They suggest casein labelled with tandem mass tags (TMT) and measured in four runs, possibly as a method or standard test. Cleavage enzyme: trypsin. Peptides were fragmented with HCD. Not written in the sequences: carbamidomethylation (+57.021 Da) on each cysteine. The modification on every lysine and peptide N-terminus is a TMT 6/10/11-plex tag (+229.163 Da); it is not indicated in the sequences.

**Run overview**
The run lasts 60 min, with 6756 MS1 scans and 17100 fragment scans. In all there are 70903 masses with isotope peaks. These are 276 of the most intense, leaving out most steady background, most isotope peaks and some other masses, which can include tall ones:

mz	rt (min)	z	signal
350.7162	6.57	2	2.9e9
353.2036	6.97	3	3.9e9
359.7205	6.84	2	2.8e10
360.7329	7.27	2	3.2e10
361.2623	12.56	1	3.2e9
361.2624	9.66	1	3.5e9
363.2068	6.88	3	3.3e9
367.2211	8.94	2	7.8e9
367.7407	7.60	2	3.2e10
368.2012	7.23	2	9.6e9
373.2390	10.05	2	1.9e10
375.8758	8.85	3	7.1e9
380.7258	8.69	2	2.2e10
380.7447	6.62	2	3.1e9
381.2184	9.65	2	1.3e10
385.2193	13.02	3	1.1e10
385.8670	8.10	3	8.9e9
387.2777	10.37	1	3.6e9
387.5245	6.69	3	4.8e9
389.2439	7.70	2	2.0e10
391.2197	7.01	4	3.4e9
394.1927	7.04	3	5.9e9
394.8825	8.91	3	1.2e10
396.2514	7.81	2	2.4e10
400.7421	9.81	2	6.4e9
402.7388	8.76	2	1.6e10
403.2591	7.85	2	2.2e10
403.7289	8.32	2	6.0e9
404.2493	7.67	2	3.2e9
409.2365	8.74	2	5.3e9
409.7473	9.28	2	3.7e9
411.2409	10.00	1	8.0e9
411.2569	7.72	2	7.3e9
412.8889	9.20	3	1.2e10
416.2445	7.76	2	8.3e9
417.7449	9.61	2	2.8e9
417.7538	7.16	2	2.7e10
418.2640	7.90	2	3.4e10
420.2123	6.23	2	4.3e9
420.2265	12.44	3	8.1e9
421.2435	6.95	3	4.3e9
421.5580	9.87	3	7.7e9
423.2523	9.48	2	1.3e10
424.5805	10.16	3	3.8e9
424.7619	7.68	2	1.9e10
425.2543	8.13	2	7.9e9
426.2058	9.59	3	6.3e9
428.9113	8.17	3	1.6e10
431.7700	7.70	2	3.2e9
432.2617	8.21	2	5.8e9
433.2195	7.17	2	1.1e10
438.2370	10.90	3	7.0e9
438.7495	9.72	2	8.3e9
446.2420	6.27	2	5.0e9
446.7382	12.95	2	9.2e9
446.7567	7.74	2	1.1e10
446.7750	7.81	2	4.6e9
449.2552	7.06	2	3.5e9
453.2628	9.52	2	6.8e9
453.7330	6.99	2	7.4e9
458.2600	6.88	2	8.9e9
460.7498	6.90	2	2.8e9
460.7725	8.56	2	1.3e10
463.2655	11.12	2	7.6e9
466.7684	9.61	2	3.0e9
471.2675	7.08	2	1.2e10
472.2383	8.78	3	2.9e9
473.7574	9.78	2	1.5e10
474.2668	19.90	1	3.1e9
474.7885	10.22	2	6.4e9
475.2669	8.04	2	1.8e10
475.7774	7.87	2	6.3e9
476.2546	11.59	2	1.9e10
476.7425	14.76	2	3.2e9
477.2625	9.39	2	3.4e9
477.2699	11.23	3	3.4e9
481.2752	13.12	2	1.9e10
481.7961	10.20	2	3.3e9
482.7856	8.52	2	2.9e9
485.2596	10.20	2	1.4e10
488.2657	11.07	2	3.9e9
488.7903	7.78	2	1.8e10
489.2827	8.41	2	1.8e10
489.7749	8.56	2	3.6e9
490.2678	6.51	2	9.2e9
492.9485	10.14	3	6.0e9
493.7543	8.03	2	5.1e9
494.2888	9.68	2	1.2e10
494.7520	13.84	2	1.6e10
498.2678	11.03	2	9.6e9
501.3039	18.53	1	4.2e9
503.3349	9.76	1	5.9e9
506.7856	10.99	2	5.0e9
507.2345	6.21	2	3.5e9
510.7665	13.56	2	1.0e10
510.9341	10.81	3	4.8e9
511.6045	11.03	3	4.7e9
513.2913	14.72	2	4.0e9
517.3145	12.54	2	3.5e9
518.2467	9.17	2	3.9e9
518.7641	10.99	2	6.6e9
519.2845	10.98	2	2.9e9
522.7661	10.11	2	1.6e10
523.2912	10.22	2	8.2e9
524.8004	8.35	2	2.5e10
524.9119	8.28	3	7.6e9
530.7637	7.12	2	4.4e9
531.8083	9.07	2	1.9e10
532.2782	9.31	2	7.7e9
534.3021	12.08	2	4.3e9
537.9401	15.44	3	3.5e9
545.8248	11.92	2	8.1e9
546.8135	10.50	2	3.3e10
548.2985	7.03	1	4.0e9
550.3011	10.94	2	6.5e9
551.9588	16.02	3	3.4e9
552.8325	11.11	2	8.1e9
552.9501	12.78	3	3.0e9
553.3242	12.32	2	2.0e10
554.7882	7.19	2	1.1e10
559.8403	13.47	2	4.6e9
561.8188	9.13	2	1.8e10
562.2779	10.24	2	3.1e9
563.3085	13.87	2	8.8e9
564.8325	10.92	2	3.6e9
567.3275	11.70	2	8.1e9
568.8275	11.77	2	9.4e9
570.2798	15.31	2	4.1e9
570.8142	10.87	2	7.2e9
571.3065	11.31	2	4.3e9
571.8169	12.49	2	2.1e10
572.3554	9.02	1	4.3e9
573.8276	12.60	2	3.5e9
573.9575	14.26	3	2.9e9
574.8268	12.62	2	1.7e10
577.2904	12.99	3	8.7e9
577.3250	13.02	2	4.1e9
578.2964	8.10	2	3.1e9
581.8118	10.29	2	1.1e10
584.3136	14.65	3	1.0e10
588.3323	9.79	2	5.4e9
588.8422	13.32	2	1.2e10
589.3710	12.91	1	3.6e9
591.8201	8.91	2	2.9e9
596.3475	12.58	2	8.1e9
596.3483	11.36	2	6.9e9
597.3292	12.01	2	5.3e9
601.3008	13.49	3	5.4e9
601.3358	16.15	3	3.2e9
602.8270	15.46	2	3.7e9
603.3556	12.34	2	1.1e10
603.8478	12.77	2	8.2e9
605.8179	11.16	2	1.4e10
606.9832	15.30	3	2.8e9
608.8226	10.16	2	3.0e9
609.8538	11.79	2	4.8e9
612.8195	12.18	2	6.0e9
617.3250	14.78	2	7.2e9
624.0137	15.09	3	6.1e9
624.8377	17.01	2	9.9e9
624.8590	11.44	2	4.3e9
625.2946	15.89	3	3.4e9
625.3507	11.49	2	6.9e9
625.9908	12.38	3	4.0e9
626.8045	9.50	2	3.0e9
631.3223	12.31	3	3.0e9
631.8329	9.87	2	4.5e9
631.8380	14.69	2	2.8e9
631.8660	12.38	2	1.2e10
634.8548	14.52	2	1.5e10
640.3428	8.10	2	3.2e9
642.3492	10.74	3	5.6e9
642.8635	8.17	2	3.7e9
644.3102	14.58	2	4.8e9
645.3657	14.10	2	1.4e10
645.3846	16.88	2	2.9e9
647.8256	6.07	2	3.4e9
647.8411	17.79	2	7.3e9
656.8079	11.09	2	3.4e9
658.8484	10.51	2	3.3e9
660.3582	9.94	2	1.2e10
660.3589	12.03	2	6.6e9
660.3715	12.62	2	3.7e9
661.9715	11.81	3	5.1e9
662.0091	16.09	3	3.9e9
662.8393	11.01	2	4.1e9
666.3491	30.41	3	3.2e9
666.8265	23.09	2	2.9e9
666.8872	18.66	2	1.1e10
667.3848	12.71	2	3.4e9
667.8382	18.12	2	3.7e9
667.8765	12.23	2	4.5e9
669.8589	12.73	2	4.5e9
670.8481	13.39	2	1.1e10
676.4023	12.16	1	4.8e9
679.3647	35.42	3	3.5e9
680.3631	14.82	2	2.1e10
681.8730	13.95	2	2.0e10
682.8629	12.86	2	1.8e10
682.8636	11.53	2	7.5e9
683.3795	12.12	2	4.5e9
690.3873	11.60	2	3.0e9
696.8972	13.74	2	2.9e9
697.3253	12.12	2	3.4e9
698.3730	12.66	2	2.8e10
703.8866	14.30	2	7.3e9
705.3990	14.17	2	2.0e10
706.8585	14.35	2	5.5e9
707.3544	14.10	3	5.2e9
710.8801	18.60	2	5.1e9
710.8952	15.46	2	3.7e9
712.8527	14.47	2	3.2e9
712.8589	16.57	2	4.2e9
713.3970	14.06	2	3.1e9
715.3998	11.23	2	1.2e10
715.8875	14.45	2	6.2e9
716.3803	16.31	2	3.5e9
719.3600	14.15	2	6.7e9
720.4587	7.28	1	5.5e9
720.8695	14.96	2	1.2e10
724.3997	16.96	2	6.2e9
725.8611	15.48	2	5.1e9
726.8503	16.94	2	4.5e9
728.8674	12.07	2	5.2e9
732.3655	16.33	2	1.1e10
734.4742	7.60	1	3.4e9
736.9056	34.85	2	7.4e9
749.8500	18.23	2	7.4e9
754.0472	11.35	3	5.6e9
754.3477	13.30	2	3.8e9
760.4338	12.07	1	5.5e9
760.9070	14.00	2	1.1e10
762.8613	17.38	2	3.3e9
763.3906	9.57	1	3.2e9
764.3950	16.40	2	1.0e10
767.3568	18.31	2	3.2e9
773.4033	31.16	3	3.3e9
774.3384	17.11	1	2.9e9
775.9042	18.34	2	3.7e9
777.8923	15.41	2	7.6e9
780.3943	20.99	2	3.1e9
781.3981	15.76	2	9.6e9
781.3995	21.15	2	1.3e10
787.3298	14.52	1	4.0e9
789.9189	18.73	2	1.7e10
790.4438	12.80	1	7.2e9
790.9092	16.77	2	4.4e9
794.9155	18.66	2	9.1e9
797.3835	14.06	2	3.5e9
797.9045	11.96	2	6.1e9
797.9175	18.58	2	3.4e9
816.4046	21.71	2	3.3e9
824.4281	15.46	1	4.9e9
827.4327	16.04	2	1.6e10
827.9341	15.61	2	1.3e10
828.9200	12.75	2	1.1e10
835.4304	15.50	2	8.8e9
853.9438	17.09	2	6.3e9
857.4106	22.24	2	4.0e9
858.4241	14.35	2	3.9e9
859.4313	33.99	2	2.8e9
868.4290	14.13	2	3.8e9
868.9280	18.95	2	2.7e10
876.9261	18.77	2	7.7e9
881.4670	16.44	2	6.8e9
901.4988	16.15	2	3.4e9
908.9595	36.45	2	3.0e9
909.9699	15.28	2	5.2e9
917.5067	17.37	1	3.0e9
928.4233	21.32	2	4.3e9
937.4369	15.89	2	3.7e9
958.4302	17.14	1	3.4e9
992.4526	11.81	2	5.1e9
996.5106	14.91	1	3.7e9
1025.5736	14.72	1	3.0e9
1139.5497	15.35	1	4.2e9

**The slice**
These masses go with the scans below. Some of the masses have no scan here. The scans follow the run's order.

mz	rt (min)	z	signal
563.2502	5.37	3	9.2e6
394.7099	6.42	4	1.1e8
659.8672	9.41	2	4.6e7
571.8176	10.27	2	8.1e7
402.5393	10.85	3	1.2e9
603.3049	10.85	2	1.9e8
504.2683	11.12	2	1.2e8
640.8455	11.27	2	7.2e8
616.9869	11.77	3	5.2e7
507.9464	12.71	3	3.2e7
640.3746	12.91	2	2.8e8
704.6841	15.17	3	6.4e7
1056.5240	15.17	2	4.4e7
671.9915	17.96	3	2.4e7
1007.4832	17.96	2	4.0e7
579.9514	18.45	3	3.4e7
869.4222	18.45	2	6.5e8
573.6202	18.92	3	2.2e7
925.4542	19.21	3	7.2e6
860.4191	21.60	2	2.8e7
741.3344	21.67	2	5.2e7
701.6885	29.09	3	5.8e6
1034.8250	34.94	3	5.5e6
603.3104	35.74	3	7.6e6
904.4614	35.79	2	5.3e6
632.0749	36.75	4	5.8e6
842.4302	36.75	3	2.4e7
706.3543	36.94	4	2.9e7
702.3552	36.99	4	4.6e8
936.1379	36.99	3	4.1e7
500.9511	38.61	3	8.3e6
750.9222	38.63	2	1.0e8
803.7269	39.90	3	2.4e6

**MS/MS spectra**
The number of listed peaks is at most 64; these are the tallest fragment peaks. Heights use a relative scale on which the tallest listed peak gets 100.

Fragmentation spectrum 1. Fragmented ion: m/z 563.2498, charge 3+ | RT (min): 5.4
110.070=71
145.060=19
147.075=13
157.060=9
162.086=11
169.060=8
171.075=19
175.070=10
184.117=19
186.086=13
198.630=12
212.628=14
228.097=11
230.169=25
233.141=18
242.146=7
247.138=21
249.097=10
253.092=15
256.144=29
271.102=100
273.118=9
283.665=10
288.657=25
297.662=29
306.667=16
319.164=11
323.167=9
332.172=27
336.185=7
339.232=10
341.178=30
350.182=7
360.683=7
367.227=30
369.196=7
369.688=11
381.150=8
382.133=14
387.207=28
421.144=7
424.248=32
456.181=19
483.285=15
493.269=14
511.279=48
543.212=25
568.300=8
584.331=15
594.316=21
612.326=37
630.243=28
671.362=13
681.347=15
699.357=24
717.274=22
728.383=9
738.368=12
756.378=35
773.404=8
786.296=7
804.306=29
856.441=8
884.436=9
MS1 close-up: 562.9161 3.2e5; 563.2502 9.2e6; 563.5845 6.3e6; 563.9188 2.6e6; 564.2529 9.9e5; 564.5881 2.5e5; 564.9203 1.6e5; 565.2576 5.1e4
Annotated peaks: 271.102 = y2; 456.181 = y4; 543.212 = y5; 630.243 = y6; 717.274 = y7; 804.306 = y8; 367.227 = b1; 184.117 = b1²⁺; 424.248 = b2; 212.628 = b2²⁺; 511.279 = b3; 256.144 = b3²⁺; 612.326 = b4; 306.667 = b4²⁺; 699.357 = b5; 350.182 = b5²⁺; 756.378 = b6; 884.436 = b7; 253.092 = y2-H2O; 381.150 = y3-H2O; 382.133 = y3-NH3; 786.296 = y8-H2O; 493.269 = b3-H2O; 247.138 = b3-H2O²⁺; 594.316 = b4-H2O; 297.662 = b4-H2O²⁺; 681.347 = b5-H2O; 341.178 = b5-H2O²⁺; 738.368 = b6-H2O; 369.688 = b6-H2O²⁺; 339.232 = a1; 483.285 = a3; 584.331 = a4; 671.362 = a5; 728.383 = a6; 856.441 = a7; 145.060 = internal-GS; 147.075 = internal-SS-CO; 157.060 = internal-SS-H2O; 175.070 = internal-SS; 186.086 = internal-GQ; 273.118 = internal-SGQ; 110.070 = immonium H; 230.169 = intact tag
Proposed peptide: HGSTSGQSSSSGQHD
Match probability: 0.99
Alternatives: none

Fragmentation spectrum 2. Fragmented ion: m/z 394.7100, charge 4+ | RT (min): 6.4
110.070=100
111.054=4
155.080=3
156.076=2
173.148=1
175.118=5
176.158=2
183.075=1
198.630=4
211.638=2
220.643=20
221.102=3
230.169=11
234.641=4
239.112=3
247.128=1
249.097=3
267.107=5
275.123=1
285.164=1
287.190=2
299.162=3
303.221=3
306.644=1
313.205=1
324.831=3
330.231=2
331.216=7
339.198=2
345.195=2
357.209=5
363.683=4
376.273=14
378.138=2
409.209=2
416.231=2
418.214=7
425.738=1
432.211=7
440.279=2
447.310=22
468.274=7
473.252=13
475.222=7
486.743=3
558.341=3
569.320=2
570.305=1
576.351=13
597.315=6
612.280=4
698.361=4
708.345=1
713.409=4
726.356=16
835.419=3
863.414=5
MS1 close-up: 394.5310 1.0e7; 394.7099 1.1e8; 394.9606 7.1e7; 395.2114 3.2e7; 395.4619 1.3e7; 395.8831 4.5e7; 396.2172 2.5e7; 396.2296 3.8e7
Annotated peaks: 376.273 = y1; 447.310 = y2; 576.351 = y3; 713.409 = y4; 357.209 = y4²⁺; 425.738 = y5²⁺; 331.216 = b1; 468.274 = b2; 234.641 = b2²⁺; 597.315 = b3; 299.162 = b3²⁺; 726.356 = b4; 363.683 = b4²⁺; 863.414 = b5; 432.211 = b5²⁺; 558.341 = y3-H2O; 708.345 = b4-H2O; 303.221 = a1; 440.279 = a2; 569.320 = a3; 698.361 = a4; 835.419 = a5; 239.112 = internal-HE-CO; 247.128 = internal-HH-CO; 249.097 = internal-HE-H2O; 267.107 = internal-HE; 275.123 = internal-HH; 110.070 = immonium H; 230.169 = intact tag
Proposed peptide: THEEHHEAK
Match probability: 0.99
Alternatives: none

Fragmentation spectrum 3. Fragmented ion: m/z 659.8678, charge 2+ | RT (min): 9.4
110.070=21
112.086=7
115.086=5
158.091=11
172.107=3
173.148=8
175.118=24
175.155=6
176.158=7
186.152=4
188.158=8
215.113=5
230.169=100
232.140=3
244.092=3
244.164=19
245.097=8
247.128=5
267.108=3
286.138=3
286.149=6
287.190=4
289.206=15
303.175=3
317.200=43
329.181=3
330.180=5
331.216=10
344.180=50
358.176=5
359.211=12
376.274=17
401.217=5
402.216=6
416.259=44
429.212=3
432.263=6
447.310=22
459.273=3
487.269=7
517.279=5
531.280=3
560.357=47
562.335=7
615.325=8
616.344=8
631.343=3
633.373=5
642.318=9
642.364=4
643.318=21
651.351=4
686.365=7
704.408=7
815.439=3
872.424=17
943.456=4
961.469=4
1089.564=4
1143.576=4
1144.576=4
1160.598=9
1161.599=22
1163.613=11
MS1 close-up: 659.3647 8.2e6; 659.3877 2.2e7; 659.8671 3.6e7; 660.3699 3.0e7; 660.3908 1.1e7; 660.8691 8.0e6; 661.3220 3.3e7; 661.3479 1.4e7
Annotated peaks: 376.274 = y1; 447.310 = y2; 562.335 = y3; 633.373 = y4; 704.408 = y5; 359.211 = b1; 487.269 = b2; 615.325 = b3; 686.365 = b4; 872.424 = b6; 943.456 = b7; 616.344 = y4-NH3; 815.439 = y6-NH3; 331.216 = a1; 459.273 = a2; 651.351 = parent-NH3²⁺; 230.169 = intact tag
Proposed peptide: EQQAADAK
Match probability: 0.99
Alternatives: none

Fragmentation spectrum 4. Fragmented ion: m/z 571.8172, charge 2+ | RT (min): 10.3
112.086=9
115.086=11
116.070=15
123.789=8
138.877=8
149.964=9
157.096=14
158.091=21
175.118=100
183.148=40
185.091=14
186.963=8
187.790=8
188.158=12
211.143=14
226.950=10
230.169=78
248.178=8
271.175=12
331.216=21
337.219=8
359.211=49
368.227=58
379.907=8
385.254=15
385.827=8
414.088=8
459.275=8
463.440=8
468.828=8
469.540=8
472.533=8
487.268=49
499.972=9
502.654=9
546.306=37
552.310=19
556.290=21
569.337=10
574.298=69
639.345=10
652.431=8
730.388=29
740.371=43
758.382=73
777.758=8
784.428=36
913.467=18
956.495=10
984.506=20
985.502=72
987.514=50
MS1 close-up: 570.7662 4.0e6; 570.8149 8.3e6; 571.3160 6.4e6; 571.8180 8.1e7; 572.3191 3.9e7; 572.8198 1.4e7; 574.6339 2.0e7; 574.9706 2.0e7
Annotated peaks: 175.118 = y1; 385.254 = y3; 569.337 = y5; 784.428 = y7; 359.211 = b1; 487.268 = b2; 574.298 = b3; 758.382 = b5; 158.091 = y1-NH3; 271.175 = y2-NH3; 368.227 = y3-NH3; 552.310 = y5-NH3; 639.345 = y6-NH3; 556.290 = b3-H2O; 740.371 = b5-H2O; 331.216 = a1; 459.275 = a2; 546.306 = a3; 730.388 = a5; 157.096 = internal-SP-CO; 183.148 = internal-PI-CO; 185.091 = internal-SP; 211.143 = internal-PI; 112.086 = immonium R-NH3; 230.169 = intact tag
Proposed peptide: Q(+0.98)QSPSPIR
Match probability: 0.98
Alternatives: none

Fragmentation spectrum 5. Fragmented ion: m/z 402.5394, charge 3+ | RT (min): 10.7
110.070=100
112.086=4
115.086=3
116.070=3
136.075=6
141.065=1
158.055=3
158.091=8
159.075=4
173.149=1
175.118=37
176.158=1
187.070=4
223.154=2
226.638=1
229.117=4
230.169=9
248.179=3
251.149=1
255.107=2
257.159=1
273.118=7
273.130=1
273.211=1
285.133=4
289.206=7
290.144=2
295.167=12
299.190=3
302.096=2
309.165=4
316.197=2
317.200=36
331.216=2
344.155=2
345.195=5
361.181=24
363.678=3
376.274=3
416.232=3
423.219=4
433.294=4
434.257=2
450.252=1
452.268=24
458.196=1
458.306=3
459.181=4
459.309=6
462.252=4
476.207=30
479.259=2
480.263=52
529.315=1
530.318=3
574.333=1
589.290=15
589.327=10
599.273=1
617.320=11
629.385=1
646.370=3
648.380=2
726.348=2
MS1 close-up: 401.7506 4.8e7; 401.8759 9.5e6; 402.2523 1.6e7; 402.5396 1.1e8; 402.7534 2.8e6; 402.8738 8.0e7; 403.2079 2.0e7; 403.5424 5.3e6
Annotated peaks: 175.118 = y1; 290.144 = y2; 361.181 = y3; 476.207 = y4; 589.290 = y5; 726.348 = y6; 363.678 = y6²⁺; 317.200 = b1; 480.263 = b2; 617.320 = b3; 309.165 = b3²⁺; 423.219 = b5²⁺; 158.091 = y1-NH3; 273.118 = y2-NH3; 344.155 = y3-NH3; 458.196 = y4-H2O; 459.181 = y4-NH3; 462.252 = b2-H2O; 289.206 = a1; 452.268 = a2; 589.327 = a3; 159.075 = internal-DA-CO; 187.070 = internal-DA; 223.154 = internal-HI-CO; 229.117 = internal-ID; 251.149 = internal-HI; 302.096 = internal-DAD; 110.070 = immonium H; 112.086 = immonium R-NH3; 136.075 = immonium Y; 230.169 = intact tag
Proposed peptide: SYHIDADR
Match probability: 0.99
Alternatives: none

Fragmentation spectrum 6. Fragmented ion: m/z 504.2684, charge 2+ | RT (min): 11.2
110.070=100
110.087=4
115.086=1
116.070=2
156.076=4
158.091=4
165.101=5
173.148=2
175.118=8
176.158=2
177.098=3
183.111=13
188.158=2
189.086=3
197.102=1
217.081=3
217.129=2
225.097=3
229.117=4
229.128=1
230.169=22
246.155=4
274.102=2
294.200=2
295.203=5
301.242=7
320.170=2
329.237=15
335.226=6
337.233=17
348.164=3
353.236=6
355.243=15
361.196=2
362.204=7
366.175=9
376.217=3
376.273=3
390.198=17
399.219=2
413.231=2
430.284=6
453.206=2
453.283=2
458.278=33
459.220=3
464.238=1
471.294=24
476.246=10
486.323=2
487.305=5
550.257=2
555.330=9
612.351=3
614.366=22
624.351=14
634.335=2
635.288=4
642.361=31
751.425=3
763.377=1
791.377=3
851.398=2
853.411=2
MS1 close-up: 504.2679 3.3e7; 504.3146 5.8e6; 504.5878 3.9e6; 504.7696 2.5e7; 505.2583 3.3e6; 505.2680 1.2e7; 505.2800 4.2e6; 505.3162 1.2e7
Annotated peaks: none
Proposed peptide: no peptide assigned

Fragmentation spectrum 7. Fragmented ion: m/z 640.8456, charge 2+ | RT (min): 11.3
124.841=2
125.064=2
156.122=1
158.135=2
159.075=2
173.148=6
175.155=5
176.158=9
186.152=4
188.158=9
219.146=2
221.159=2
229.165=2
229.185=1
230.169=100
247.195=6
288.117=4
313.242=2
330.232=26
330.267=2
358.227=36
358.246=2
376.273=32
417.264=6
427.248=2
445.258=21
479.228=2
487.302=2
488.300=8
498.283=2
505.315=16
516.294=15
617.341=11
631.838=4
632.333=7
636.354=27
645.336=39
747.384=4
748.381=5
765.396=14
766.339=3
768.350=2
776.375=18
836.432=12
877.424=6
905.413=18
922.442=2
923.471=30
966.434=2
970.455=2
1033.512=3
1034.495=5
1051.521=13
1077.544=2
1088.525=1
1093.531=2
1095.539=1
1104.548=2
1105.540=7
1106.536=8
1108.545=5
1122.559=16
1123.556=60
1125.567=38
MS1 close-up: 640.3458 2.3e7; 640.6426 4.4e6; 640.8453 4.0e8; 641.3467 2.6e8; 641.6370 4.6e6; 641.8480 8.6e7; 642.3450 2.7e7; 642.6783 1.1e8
Annotated peaks: 376.273 = y1; 505.315 = y2; 636.354 = y3; 765.396 = y4; 836.432 = y5; 923.471 = y6; 358.227 = b1; 445.258 = b2; 516.294 = b3; 645.336 = b4; 776.375 = b5; 905.413 = b6; 487.302 = y2-H2O; 747.384 = y4-H2O; 427.248 = b2-H2O; 498.283 = b3-H2O; 330.232 = a1; 417.264 = a2; 488.300 = a3; 617.341 = a4; 748.381 = a5; 877.424 = a6; 631.838 = parent-H2O²⁺; 632.333 = parent-NH3²⁺; 159.075 = internal-SA; 288.117 = internal-SAE; 230.169 = intact tag
Proposed peptide: QSAEMEK
Match probability: 0.99
Alternatives: none

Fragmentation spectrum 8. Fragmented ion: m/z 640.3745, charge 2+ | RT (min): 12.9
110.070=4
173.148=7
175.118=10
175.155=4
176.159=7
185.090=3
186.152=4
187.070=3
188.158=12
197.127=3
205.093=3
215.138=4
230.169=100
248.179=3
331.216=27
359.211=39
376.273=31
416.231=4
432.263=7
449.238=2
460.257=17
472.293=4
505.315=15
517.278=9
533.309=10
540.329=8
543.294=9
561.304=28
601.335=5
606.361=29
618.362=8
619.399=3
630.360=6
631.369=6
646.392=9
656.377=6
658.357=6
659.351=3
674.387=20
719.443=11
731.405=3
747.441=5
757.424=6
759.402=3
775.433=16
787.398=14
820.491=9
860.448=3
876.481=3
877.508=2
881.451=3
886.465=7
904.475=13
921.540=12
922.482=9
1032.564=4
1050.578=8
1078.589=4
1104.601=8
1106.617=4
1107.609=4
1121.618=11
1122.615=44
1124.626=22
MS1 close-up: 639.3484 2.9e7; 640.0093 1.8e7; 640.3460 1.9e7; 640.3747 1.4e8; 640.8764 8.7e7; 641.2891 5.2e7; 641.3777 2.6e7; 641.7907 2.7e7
Annotated peaks: 376.273 = y1; 505.315 = y2; 606.361 = y3; 719.443 = y4; 820.491 = y5; 921.540 = y6; 359.211 = b1; 460.257 = b2; 561.304 = b3; 674.387 = b4; 775.433 = b5; 904.475 = b6; 543.294 = b3-H2O; 656.377 = b4-H2O; 757.424 = b5-H2O; 886.465 = b6-H2O; 331.216 = a1; 432.263 = a2; 533.309 = a3; 646.392 = a4; 747.441 = a5; 876.481 = a6; 631.369 = parent-H2O²⁺; 197.127 = internal-TL-H2O; 215.138 = internal-TL; 230.169 = intact tag
Proposed peptide: ETTLTEK
Match probability: 0.99
Alternatives: none

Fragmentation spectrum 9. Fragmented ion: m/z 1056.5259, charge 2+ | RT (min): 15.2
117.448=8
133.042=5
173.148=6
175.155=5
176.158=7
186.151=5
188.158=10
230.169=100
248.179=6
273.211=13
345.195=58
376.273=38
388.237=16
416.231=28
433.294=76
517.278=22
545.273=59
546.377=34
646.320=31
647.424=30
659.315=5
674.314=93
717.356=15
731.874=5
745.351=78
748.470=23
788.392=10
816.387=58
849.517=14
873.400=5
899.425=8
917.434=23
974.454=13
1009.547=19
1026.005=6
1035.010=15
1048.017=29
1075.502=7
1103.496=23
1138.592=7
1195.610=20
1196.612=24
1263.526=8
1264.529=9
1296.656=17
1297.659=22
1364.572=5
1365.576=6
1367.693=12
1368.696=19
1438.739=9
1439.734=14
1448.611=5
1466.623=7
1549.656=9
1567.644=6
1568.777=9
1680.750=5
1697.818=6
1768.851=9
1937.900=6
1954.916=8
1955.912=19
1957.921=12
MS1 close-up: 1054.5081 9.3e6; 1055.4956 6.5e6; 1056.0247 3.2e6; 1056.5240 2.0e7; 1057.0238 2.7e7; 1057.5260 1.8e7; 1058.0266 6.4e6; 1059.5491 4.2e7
Annotated peaks: 376.273 = y1; 433.294 = y2; 546.377 = y3; 647.424 = y4; 748.470 = y5; 849.517 = y6; 1009.547 = y7; 1138.592 = y8; 1195.610 = y9; 1296.656 = y10; 1367.693 = y11; 1438.739 = y12; 345.195 = b1; 416.231 = b2; 545.273 = b3; 674.314 = b4; 745.351 = b5; 816.387 = b6; 917.434 = b7; 974.454 = b8; 1103.496 = b9; 1263.526 = b10; 1364.572 = b11; 899.425 = b7-H2O; 388.237 = a2; 517.278 = a3; 646.320 = a4; 717.356 = a5; 788.392 = a6; 1075.502 = a9; 1048.017 = parent-NH3²⁺; 133.042 = immonium C(cam); 230.169 = intact tag; 1196.612 = y9+i; 1264.529 = b10+i; 1297.659 = y10+i; 1365.576 = b11+i; 1368.696 = y11+i; 1439.734 = y12+i
Proposed peptide: DAEEAATGECTTTLGK
Match probability: 0.99
Alternatives: none

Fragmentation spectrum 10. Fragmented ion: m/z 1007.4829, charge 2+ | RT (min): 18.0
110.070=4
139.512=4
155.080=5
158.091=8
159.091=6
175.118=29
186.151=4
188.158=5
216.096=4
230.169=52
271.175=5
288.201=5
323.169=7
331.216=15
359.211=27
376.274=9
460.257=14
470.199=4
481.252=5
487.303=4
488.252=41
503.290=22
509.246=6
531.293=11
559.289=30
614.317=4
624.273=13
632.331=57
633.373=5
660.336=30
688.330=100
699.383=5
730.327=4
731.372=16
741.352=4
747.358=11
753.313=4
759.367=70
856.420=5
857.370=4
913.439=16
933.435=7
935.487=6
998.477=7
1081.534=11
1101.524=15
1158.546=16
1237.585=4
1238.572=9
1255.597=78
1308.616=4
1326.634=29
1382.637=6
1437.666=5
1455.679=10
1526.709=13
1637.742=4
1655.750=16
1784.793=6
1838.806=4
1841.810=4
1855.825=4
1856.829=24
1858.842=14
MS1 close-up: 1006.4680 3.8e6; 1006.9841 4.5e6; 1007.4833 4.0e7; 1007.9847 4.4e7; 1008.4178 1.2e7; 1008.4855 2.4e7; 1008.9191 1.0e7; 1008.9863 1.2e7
Annotated peaks: 175.118 = y1; 288.201 = y2; 503.290 = y4; 632.331 = y5; 747.358 = y6; 933.435 = y7; 1101.524 = y9; 1158.546 = y10; 1255.597 = y11; 1326.634 = y12; 1455.679 = y13; 1526.709 = y14; 1655.750 = y15; 359.211 = b1; 488.252 = b2; 559.289 = b3; 688.330 = b4; 759.367 = b5; 856.420 = b6; 913.439 = b7; 1081.534 = b9; 1382.637 = b11; 158.091 = y1-NH3; 271.175 = y2-NH3; 614.317 = y5-H2O; 730.327 = y6-NH3; 1237.585 = y11-H2O; 1238.572 = y11-NH3; 1308.616 = y12-H2O; 1437.666 = y13-H2O; 1637.742 = y15-H2O; 741.352 = b5-H2O; 331.216 = a1; 460.257 = a2; 531.293 = a3; 660.336 = a4; 731.372 = a5; 998.477 = parent-H2O²⁺; 155.080 = internal-PG; 216.096 = internal-SQ; 323.169 = internal-APGP; 470.199 = internal-PAWD; 509.246 = internal-PGPAW; 624.273 = internal-PGPAWD; 159.091 = immonium W; 230.169 = intact tag
Proposed peptide: EEAEAPGPAWDESQLR
Match probability: 0.99
Alternatives: none

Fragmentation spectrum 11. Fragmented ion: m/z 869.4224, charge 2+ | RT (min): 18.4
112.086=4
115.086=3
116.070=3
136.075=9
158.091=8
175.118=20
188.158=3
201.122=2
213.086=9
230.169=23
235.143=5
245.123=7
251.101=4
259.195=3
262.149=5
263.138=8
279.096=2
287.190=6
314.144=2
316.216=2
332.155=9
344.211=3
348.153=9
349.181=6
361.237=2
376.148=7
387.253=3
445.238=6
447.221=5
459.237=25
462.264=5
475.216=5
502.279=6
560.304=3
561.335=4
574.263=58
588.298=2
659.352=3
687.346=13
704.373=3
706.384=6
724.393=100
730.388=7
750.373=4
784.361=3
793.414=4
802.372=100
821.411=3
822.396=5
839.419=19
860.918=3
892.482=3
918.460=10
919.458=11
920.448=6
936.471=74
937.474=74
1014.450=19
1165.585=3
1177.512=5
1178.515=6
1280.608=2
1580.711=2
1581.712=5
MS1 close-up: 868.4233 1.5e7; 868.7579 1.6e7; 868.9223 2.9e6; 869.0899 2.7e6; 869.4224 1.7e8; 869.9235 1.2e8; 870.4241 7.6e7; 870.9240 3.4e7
Annotated peaks: 175.118 = y1; 262.149 = y2; 349.181 = y3; 462.264 = y4; 561.335 = y5; 724.393 = y6; 839.419 = y7; 936.471 = y8; 287.190 = b1; 344.211 = b2; 459.237 = b3; 574.263 = b4; 687.346 = b5; 802.372 = b6; 1014.450 = b8; 1177.512 = b9; 158.091 = y1-NH3; 245.123 = y2-NH3; 332.155 = y3-NH3; 445.238 = y4-NH3; 706.384 = y6-H2O; 821.411 = y7-H2O; 822.396 = y7-NH3; 918.460 = y8-H2O; 784.361 = b6-H2O; 259.195 = a1; 316.216 = a2; 659.352 = a5; 201.122 = internal-LS; 213.086 = internal-DP; 235.143 = internal-YV-CO; 251.101 = internal-N(+0.98)Y-CO; 263.138 = internal-YV; 279.096 = internal-N(+0.98)Y; 376.148 = internal-PN(+0.98)Y; 475.216 = internal-PN(+0.98)YV; 588.298 = internal-PN(+0.98)YVL; 112.086 = immonium R-NH3; 136.075 = immonium Y; 230.169 = intact tag; 919.458 = y8-H2O+i; 937.474 = y8+i; 1178.515 = b9+i
Proposed peptide: GGDDLDPN(+0.98)YVLSSR
Match probability: 0.99
Alternatives: none

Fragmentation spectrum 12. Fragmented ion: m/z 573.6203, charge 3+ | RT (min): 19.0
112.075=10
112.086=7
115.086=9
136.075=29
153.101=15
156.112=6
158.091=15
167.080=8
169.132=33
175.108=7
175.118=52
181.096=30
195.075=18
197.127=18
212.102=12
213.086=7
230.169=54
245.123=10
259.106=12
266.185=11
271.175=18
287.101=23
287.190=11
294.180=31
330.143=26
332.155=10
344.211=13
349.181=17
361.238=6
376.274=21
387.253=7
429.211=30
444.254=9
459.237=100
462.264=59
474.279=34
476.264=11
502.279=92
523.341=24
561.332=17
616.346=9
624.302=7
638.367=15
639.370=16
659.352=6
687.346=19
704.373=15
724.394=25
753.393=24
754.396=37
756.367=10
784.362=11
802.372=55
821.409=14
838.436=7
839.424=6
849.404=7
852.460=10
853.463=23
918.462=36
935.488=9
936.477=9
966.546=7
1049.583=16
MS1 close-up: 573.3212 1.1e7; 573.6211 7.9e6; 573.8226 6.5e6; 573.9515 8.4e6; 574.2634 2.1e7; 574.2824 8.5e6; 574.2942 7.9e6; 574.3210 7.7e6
Annotated peaks: none
Proposed peptide: no peptide assigned

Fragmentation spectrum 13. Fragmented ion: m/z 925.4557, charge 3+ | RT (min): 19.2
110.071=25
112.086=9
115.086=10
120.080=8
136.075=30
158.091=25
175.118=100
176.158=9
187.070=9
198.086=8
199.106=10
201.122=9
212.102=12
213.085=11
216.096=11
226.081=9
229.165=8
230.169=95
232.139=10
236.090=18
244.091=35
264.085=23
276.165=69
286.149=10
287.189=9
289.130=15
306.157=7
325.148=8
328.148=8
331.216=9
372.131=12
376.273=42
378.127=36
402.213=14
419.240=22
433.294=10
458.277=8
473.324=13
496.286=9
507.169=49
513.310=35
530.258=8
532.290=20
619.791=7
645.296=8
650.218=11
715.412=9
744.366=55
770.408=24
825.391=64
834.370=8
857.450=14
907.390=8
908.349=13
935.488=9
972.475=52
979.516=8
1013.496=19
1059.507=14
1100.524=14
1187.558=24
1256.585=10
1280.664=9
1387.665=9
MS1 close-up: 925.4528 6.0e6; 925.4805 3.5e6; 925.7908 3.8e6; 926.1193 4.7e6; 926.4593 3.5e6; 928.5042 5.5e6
Annotated peaks: 175.118 = y1; 513.310 = y4; 770.408 = y6; 1013.496 = y9; 1100.524 = y10; 331.216 = b1; 532.290 = b3; 744.366 = b5; 857.450 = b6; 972.475 = b7; 1059.507 = b8; 1187.558 = b9; 158.091 = y1-NH3; 286.149 = y2-NH3; 496.286 = y4-NH3; 1256.585 = b10-H2O; 1387.665 = parent²⁺; 198.086 = internal-SGA-H2O; 216.096 = internal-SGA; 244.091 = internal-GAD; 112.086 = immonium R-NH3; 230.169 = intact tag
Proposed peptide: TNSPDLDSQSLSLSSGADQEPLQR
Match probability: 0.99
Alternatives: none

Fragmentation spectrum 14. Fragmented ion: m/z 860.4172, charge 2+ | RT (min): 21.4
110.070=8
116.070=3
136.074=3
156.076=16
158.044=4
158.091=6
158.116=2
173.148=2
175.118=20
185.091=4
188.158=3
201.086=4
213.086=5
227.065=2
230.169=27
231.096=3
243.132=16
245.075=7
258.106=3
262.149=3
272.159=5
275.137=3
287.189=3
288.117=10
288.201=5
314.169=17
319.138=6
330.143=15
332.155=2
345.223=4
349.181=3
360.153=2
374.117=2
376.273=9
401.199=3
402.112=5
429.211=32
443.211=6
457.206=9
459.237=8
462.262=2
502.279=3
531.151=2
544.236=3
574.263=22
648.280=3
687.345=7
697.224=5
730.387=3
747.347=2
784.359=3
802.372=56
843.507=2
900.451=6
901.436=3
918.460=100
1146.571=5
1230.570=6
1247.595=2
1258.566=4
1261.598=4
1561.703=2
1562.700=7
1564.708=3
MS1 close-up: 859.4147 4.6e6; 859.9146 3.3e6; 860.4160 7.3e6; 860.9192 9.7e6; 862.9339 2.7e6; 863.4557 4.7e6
Compared with scan 11, this peptide measures about 18.01 Da lighter. Shared peaks include scan 11's b3, b4, b5, b6, y1, y2, y3 and y4. Moved by the same mass: scan 11's y8 to 918.460.
Annotated peaks: 175.118 = y1; 262.149 = y2; 349.181 = y3; 462.262 = y4; 918.460 = y8; 1146.571 = y10; 1261.598 = y11; 287.189 = b1; 459.237 = b3; 574.263 = b4; 687.345 = b5; 802.372 = b6; 1258.566 = b10; 158.091 = y1-NH3; 332.155 = y3-NH3; 900.451 = y8-H2O; 901.436 = y8-NH3; 784.359 = b6-H2O; 1230.570 = a10; 185.091 = internal-DP-CO; 213.086 = internal-DP; 360.153 = internal-N(-17.03)YV; 457.206 = internal-PN(-17.03)YV; 136.074 = immonium Y; 230.169 = intact tag
Proposed peptide: GGDDLDPN(-17.03)YVLSSR
Match probability: 0.70
Alternatives: something unlisted, probability 0.30

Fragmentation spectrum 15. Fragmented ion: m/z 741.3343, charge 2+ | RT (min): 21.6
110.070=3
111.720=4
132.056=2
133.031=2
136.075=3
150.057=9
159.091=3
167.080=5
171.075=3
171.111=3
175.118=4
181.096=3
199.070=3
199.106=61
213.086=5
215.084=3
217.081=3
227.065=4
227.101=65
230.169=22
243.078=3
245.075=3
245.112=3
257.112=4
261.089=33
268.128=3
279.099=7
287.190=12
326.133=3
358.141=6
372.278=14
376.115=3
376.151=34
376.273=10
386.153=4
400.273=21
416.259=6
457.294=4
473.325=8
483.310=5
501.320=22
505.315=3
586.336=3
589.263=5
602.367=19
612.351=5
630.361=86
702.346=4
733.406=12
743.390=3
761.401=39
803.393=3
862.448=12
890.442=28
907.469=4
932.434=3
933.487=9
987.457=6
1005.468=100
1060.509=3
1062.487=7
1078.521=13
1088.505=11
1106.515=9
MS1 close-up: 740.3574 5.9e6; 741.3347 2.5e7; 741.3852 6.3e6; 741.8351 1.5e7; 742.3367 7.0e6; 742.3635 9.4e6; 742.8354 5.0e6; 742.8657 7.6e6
Annotated peaks: 150.057 = y1; 279.099 = y2; 376.151 = y3; 287.190 = b1; 400.273 = b2; 501.320 = b3; 630.361 = b4; 761.401 = b5; 890.442 = b6; 1005.468 = b7; 1106.515 = b8; 261.089 = y2-H2O; 358.141 = y3-H2O; 483.310 = b3-H2O; 612.351 = b4-H2O; 743.390 = b5-H2O; 987.457 = b7-H2O; 1088.505 = b8-H2O; 372.278 = a2; 473.325 = a3; 602.367 = a4; 733.406 = a5; 862.448 = a6; 1078.521 = a8; 171.111 = internal-TP-CO; 181.096 = internal-TP-H2O; 199.070 = internal-DT-H2O; 199.106 = internal-TP; 217.081 = internal-DT; 227.065 = internal-ED-H2O; 227.101 = internal-PE; 245.075 = internal-ED; 376.115 = internal-MED; 230.169 = intact tag
Proposed peptide: GLTEMEDTPEM
Match probability: 0.99
Alternatives: none

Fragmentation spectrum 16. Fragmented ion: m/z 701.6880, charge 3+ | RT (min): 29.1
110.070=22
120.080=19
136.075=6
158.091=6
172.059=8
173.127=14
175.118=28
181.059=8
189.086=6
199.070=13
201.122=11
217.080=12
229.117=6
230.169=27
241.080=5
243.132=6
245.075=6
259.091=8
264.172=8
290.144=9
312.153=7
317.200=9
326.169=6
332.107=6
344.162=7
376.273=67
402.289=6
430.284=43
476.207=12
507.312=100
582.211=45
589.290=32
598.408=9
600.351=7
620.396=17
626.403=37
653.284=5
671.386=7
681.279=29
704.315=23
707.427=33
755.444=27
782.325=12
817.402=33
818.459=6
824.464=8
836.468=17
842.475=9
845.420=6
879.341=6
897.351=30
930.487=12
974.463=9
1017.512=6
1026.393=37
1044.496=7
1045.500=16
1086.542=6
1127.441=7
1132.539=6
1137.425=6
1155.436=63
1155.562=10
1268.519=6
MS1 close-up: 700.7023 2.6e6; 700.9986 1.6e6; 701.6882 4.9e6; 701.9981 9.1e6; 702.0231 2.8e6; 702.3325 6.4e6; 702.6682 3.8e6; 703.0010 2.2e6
Annotated peaks: 175.118 = y1; 290.144 = y2; 476.207 = y4; 589.290 = y5; 704.315 = y6; 817.402 = y7; 930.487 = y8; 1017.512 = y9; 1132.539 = y10; 317.200 = b1; 430.284 = b2; 626.403 = b4; 755.444 = b5; 842.475 = b6; 1086.542 = b8; 158.091 = y1-NH3; 824.464 = b6-H2O; 1155.562 = b9-H2O; 402.289 = a2; 598.408 = a4; 326.169 = internal-PVE; 332.107 = internal-SED; 230.169 = intact tag
Proposed peptide: SLPVESEDSLIDLGEDR
Match probability: 0.99
Alternatives: none

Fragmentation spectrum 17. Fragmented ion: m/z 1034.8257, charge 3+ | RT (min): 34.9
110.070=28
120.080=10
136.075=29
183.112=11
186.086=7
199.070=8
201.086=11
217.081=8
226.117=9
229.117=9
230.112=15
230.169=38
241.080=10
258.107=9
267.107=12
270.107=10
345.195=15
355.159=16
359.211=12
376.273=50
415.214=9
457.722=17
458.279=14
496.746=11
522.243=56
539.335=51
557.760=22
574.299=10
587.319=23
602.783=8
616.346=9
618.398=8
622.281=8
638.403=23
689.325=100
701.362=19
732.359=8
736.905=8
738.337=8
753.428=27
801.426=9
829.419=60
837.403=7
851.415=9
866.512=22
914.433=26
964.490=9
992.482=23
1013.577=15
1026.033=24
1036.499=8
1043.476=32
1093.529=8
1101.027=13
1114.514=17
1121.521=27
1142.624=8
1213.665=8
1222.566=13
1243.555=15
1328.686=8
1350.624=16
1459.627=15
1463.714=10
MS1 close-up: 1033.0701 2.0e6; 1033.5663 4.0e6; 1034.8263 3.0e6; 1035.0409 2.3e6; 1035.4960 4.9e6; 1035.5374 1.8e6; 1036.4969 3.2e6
Annotated peaks: 376.273 = y1; 539.335 = y2; 638.403 = y3; 753.428 = y4; 866.512 = y5; 1013.577 = y6; 1142.624 = y7; 1213.665 = y8; 1328.686 = y9; 574.299 = b3; 689.325 = b4; 914.433 = b6; 1043.476 = b7; 1114.514 = b8; 1243.555 = b9; 1459.627 = b11; 199.070 = internal-ES-H2O; 201.086 = internal-EA; 217.081 = internal-ES; 226.117 = internal-PQ; 229.117 = internal-LD; 230.112 = internal-QE-CO; 258.107 = internal-QE; 355.159 = internal-PQE; 120.080 = immonium F; 136.075 = immonium Y; 230.169 = intact tag
Proposed peptide: TENDPQEAESEMALDAEFLDVYK
Match probability: 0.99
Alternatives: none

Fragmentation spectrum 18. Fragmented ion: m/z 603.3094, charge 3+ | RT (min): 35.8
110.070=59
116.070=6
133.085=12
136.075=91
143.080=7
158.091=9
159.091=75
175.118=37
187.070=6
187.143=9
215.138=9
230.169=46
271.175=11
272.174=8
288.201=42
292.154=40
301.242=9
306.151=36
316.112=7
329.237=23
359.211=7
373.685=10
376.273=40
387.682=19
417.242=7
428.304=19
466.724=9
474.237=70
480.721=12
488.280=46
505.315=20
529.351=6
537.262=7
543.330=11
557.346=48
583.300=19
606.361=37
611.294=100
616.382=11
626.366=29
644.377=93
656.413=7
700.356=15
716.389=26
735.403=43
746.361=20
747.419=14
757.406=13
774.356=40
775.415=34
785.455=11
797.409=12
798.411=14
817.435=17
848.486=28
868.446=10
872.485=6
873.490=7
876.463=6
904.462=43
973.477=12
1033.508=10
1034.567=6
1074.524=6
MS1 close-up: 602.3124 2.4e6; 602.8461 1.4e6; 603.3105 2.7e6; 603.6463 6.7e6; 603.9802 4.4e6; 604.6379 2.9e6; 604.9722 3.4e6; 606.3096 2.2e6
Annotated peaks: 376.273 = y1; 505.315 = y2; 606.361 = y3; 735.403 = y4; 848.486 = y5; 1034.567 = y6; 359.211 = b1; 474.237 = b2; 611.294 = b3; 306.151 = b3²⁺; 774.356 = b4; 387.682 = b4²⁺; 480.721 = b5²⁺; 537.262 = b6²⁺; 583.300 = a3; 746.361 = a4; 904.462 = parent²⁺; 110.070 = immonium H; 136.075 = immonium Y; 159.091 = immonium W; 230.169 = intact tag
Proposed peptide: EDHYWLETEK
Match probability: 0.99
Alternatives: none

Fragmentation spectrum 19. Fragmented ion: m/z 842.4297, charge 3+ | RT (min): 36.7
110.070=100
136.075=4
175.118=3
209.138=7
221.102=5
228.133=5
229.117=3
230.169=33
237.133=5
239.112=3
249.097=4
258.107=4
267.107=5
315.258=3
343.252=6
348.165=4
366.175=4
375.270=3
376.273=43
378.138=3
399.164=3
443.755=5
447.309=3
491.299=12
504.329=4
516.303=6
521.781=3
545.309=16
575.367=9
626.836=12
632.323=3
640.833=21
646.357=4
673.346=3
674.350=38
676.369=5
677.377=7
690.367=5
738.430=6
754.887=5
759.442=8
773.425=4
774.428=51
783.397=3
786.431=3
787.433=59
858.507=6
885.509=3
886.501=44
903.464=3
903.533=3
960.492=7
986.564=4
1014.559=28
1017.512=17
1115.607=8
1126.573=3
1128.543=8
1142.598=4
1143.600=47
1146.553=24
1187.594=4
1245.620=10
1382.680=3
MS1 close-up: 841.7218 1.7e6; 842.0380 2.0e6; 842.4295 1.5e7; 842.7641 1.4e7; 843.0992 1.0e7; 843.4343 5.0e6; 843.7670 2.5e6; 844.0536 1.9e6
Annotated peaks: 376.273 = y1; 491.299 = y2; 677.377 = y3; 774.428 = y4; 903.464 = y5; 960.492 = y6; 1017.512 = y7; 1146.553 = y8; 1245.620 = y9; 1382.680 = y10; 343.252 = b1; 545.309 = b3; 674.350 = b4; 787.433 = b5; 886.501 = b6; 1014.559 = b7; 1143.600 = b8; 640.833 = b9²⁺; 690.367 = b10²⁺; 754.887 = b11²⁺; 783.397 = b12²⁺; 1128.543 = y8-H2O; 1126.573 = b8-NH3; 632.323 = b9-NH3²⁺; 315.258 = a1; 646.357 = a4; 759.442 = a5; 858.507 = a6; 986.564 = a7; 1115.607 = a8; 209.138 = internal-HV-CO; 228.133 = internal-VQ; 229.117 = internal-VE; 237.133 = internal-HV; 239.112 = internal-EH-CO; 249.097 = internal-EH-H2O; 258.107 = internal-QE; 267.107 = internal-EH; 348.165 = internal-EHV-H2O; 366.175 = internal-EHV; 399.164 = internal-PWD; 110.070 = immonium H; 230.169 = intact tag
Proposed peptide: LSDELVQEHVEGGEPWDK
Match probability: 0.99
Alternatives: none

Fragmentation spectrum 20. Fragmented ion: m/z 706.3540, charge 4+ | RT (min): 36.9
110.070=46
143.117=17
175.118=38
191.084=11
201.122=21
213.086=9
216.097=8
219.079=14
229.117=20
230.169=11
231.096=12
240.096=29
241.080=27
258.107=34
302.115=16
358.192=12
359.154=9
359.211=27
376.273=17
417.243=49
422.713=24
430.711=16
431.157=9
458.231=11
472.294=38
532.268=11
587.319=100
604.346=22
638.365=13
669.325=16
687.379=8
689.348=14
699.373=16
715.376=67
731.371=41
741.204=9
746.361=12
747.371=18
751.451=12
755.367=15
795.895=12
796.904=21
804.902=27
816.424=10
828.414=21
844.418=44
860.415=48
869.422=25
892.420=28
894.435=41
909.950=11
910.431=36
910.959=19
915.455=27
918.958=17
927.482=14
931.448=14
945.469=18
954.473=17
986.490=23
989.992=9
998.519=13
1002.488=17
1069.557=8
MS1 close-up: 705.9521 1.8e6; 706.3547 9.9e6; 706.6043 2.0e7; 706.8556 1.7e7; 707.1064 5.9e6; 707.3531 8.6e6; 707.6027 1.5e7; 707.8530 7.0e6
Annotated peaks: 175.118 = y1; 417.243 = y3; 532.268 = y4; 669.325 = y5; 910.431 = y7; 755.367 = y12²⁺; 804.902 = y13²⁺; 869.422 = y14²⁺; 918.958 = y15²⁺; 954.473 = y16²⁺; 989.992 = y17²⁺; 359.211 = b1; 472.294 = b2; 587.319 = b3; 715.376 = b4; 844.418 = b5; 915.455 = b6; 986.490 = b7; 892.420 = y7-H2O; 746.361 = y12-H2O²⁺; 795.895 = y13-H2O²⁺; 860.415 = y14-H2O²⁺; 909.950 = y15-H2O²⁺; 945.469 = y16-H2O²⁺; 687.379 = a4; 816.424 = a5; 201.122 = internal-ID-CO; 216.097 = internal-SQ; 229.117 = internal-ID; 240.096 = internal-QE-H2O; 258.107 = internal-QE; 110.070 = immonium H; 230.169 = intact tag
Proposed peptide: EIDQEAAVEVSQLRDP(+15.99)QHDLER
Match probability: 0.65
Alternatives: something unlisted, probability 0.35

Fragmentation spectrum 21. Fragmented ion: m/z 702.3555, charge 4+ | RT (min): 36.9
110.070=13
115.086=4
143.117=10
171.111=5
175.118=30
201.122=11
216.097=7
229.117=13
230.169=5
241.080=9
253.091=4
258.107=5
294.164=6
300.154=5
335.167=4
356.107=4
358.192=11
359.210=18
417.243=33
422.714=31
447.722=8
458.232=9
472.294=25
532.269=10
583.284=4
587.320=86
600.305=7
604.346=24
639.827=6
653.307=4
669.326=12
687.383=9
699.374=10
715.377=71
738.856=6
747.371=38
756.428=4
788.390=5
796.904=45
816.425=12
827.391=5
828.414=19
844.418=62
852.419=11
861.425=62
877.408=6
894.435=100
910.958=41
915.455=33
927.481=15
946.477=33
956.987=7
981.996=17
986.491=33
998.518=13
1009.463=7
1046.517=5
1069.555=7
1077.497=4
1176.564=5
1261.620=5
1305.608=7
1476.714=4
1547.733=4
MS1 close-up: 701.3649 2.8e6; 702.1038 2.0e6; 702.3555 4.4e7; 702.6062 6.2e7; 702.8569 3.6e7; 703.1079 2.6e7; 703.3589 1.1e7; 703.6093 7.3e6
Annotated peaks: 175.118 = y1; 417.243 = y3; 532.269 = y4; 669.326 = y5; 335.167 = y5²⁺; 894.435 = y7; 447.722 = y7²⁺; 1009.463 = y8; 583.284 = y9²⁺; 639.827 = y10²⁺; 747.371 = y12²⁺; 796.904 = y13²⁺; 861.425 = y14²⁺; 910.958 = y15²⁺; 946.477 = y16²⁺; 981.996 = y17²⁺; 1046.517 = y18²⁺; 359.210 = b1; 472.294 = b2; 587.320 = b3; 715.377 = b4; 844.418 = b5; 915.455 = b6; 986.491 = b7; 956.987 = b15²⁺; 877.408 = y7-NH3; 1261.620 = y10-NH3; 1476.714 = y12-NH3; 738.856 = y12-NH3²⁺; 788.390 = y13-NH3²⁺; 852.419 = y14-H2O²⁺; 827.391 = b5-NH3; 687.383 = a4; 816.425 = a5; 143.117 = internal-AV-CO; 171.111 = internal-AV; 201.122 = internal-ID-CO; 216.097 = internal-SQ; 229.117 = internal-ID; 253.091 = internal-HD; 258.107 = internal-QE; 300.154 = internal-AVE; 110.070 = immonium H; 230.169 = intact tag
Proposed peptide: EIDQEAAVEVSQLRDPQHDLER
Match probability: 0.99
Alternatives: none

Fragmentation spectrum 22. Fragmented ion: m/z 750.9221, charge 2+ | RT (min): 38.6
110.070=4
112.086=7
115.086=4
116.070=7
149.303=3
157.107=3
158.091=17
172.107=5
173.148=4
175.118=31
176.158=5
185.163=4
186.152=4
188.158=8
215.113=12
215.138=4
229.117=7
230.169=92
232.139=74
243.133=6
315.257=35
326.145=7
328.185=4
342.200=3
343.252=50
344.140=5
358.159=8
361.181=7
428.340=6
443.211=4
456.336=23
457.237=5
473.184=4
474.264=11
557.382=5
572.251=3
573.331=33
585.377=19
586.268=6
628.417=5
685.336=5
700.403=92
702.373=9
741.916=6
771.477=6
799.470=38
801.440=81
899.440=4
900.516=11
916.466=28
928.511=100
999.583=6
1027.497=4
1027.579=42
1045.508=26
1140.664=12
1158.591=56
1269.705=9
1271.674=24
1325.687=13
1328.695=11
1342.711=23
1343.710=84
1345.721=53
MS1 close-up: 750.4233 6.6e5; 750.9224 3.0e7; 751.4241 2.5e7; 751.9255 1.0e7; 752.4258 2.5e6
Annotated peaks: 175.118 = y1; 232.139 = y2; 361.181 = y3; 474.264 = y4; 573.331 = y5; 702.373 = y6; 801.440 = y7; 916.466 = y8; 1045.508 = y9; 1158.591 = y10; 343.252 = b1; 456.336 = b2; 585.377 = b3; 700.403 = b4; 799.470 = b5; 928.511 = b6; 1027.579 = b7; 1140.664 = b8; 1269.705 = b9; 157.107 = y1-H2O; 158.091 = y1-NH3; 215.113 = y2-NH3; 457.237 = y4-NH3; 899.440 = y8-NH3; 1027.497 = y9-H2O; 315.257 = a1; 428.340 = a2; 557.382 = a3; 771.477 = a5; 900.516 = a6; 999.583 = a7; 741.916 = parent-H2O²⁺; 215.138 = internal-LE-CO; 229.117 = internal-VE; 243.133 = internal-LE; 328.185 = internal-VEV; 342.200 = internal-EVL; 344.140 = internal-EDV; 358.159 = internal-LED; 443.211 = internal-DVEV; 473.184 = internal-EDVE; 112.086 = immonium R-NH3; 230.169 = intact tag
Proposed peptide: LLEDVEVLEGR
Match probability: 0.99
Alternatives: none

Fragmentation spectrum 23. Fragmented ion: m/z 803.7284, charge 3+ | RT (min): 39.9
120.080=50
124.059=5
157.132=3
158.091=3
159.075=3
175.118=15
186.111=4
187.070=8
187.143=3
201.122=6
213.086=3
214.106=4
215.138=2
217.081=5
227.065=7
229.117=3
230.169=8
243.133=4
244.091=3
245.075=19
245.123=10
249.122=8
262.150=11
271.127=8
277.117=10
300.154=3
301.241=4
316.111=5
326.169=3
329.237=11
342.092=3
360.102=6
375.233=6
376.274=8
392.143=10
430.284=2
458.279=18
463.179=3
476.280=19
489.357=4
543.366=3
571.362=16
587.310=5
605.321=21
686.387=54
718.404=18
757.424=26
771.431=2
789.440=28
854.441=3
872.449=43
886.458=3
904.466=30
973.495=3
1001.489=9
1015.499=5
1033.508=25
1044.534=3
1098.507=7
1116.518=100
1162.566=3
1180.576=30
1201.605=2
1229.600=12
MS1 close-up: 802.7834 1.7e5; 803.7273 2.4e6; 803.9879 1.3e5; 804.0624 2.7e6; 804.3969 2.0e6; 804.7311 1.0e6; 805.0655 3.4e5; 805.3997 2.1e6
Annotated peaks: 175.118 = y1; 262.150 = y2; 375.233 = y3; 476.280 = y4; 605.321 = y5; 718.404 = y6; 789.440 = y7; 904.466 = y8; 1033.508 = y9; 1180.576 = y10; 329.237 = b1; 458.279 = b2; 571.362 = b3; 686.387 = b4; 757.424 = b5; 872.449 = b6; 1001.489 = b7; 1116.518 = b8; 1229.600 = b9; 158.091 = y1-NH3; 245.123 = y2-NH3; 587.310 = y5-H2O; 771.431 = y7-H2O; 886.458 = y8-H2O; 1015.499 = y9-H2O; 1162.566 = y10-H2O; 854.441 = b6-H2O; 1098.507 = b8-H2O; 301.241 = a1; 430.284 = a2; 543.366 = a3; 973.495 = a7; 1201.605 = a9; 159.075 = internal-DA-CO; 187.070 = internal-DA; 187.143 = internal-TI-CO; 201.122 = internal-IS; 215.138 = internal-TI; 217.081 = internal-DE-CO; 227.065 = internal-DE-H2O; 229.117 = internal-LD; 243.133 = internal-EL; 245.075 = internal-DE; 249.122 = internal-FE-CO; 277.117 = internal-FE; 300.154 = internal-LDA; 316.111 = internal-ADE; 342.092 = internal-DED-H2O; 360.102 = internal-DED; 392.143 = internal-FED; 463.179 = internal-FEDA; 120.080 = immonium F; 230.169 = intact tag
Proposed peptide: VELDADEDIFEDALETISR
Match probability: 0.99
Alternatives: none

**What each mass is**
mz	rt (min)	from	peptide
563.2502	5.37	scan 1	HGSTSGQSSSSGQHD
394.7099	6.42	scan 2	THEEHHEAK
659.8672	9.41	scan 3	EQQAADAK
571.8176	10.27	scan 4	Q(+0.98)QSPSPIR
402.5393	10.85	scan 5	SYHIDADR
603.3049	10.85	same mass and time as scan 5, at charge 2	SYHIDADR
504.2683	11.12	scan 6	unknown
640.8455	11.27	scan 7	QSAEMEK
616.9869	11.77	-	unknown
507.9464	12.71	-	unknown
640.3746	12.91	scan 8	ETTLTEK
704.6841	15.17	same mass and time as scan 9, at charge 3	DAEEAATGECTTTLGK
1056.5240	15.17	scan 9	DAEEAATGECTTTLGK
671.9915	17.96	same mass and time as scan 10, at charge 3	EEAEAPGPAWDESQLR
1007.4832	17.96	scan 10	EEAEAPGPAWDESQLR
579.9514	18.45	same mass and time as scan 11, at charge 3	GGDDLDPN(+0.98)YVLSSR
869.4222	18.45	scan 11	GGDDLDPN(+0.98)YVLSSR
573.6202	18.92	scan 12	unknown
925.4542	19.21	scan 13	TNSPDLDSQSLSLSSGADQEPLQR
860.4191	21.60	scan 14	GGDDLDPN(-17.03)YVLSSR (uncertain)
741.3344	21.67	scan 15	GLTEMEDTPEM
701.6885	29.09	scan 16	SLPVESEDSLIDLGEDR
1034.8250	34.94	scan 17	TENDPQEAESEMALDAEFLDVYK
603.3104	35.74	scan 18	EDHYWLETEK
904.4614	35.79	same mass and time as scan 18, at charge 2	EDHYWLETEK
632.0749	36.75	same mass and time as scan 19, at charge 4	LSDELVQEHVEGGEPWDK
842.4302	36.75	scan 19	LSDELVQEHVEGGEPWDK
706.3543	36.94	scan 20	EIDQEAAVEVSQLRDP(+15.99)QHDLER (uncertain)
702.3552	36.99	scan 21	EIDQEAAVEVSQLRDPQHDLER
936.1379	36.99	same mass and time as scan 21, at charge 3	EIDQEAAVEVSQLRDPQHDLER
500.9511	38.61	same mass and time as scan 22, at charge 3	LLEDVEVLEGR
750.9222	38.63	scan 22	LLEDVEVLEGR
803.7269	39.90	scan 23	VELDADEDIFEDALETISR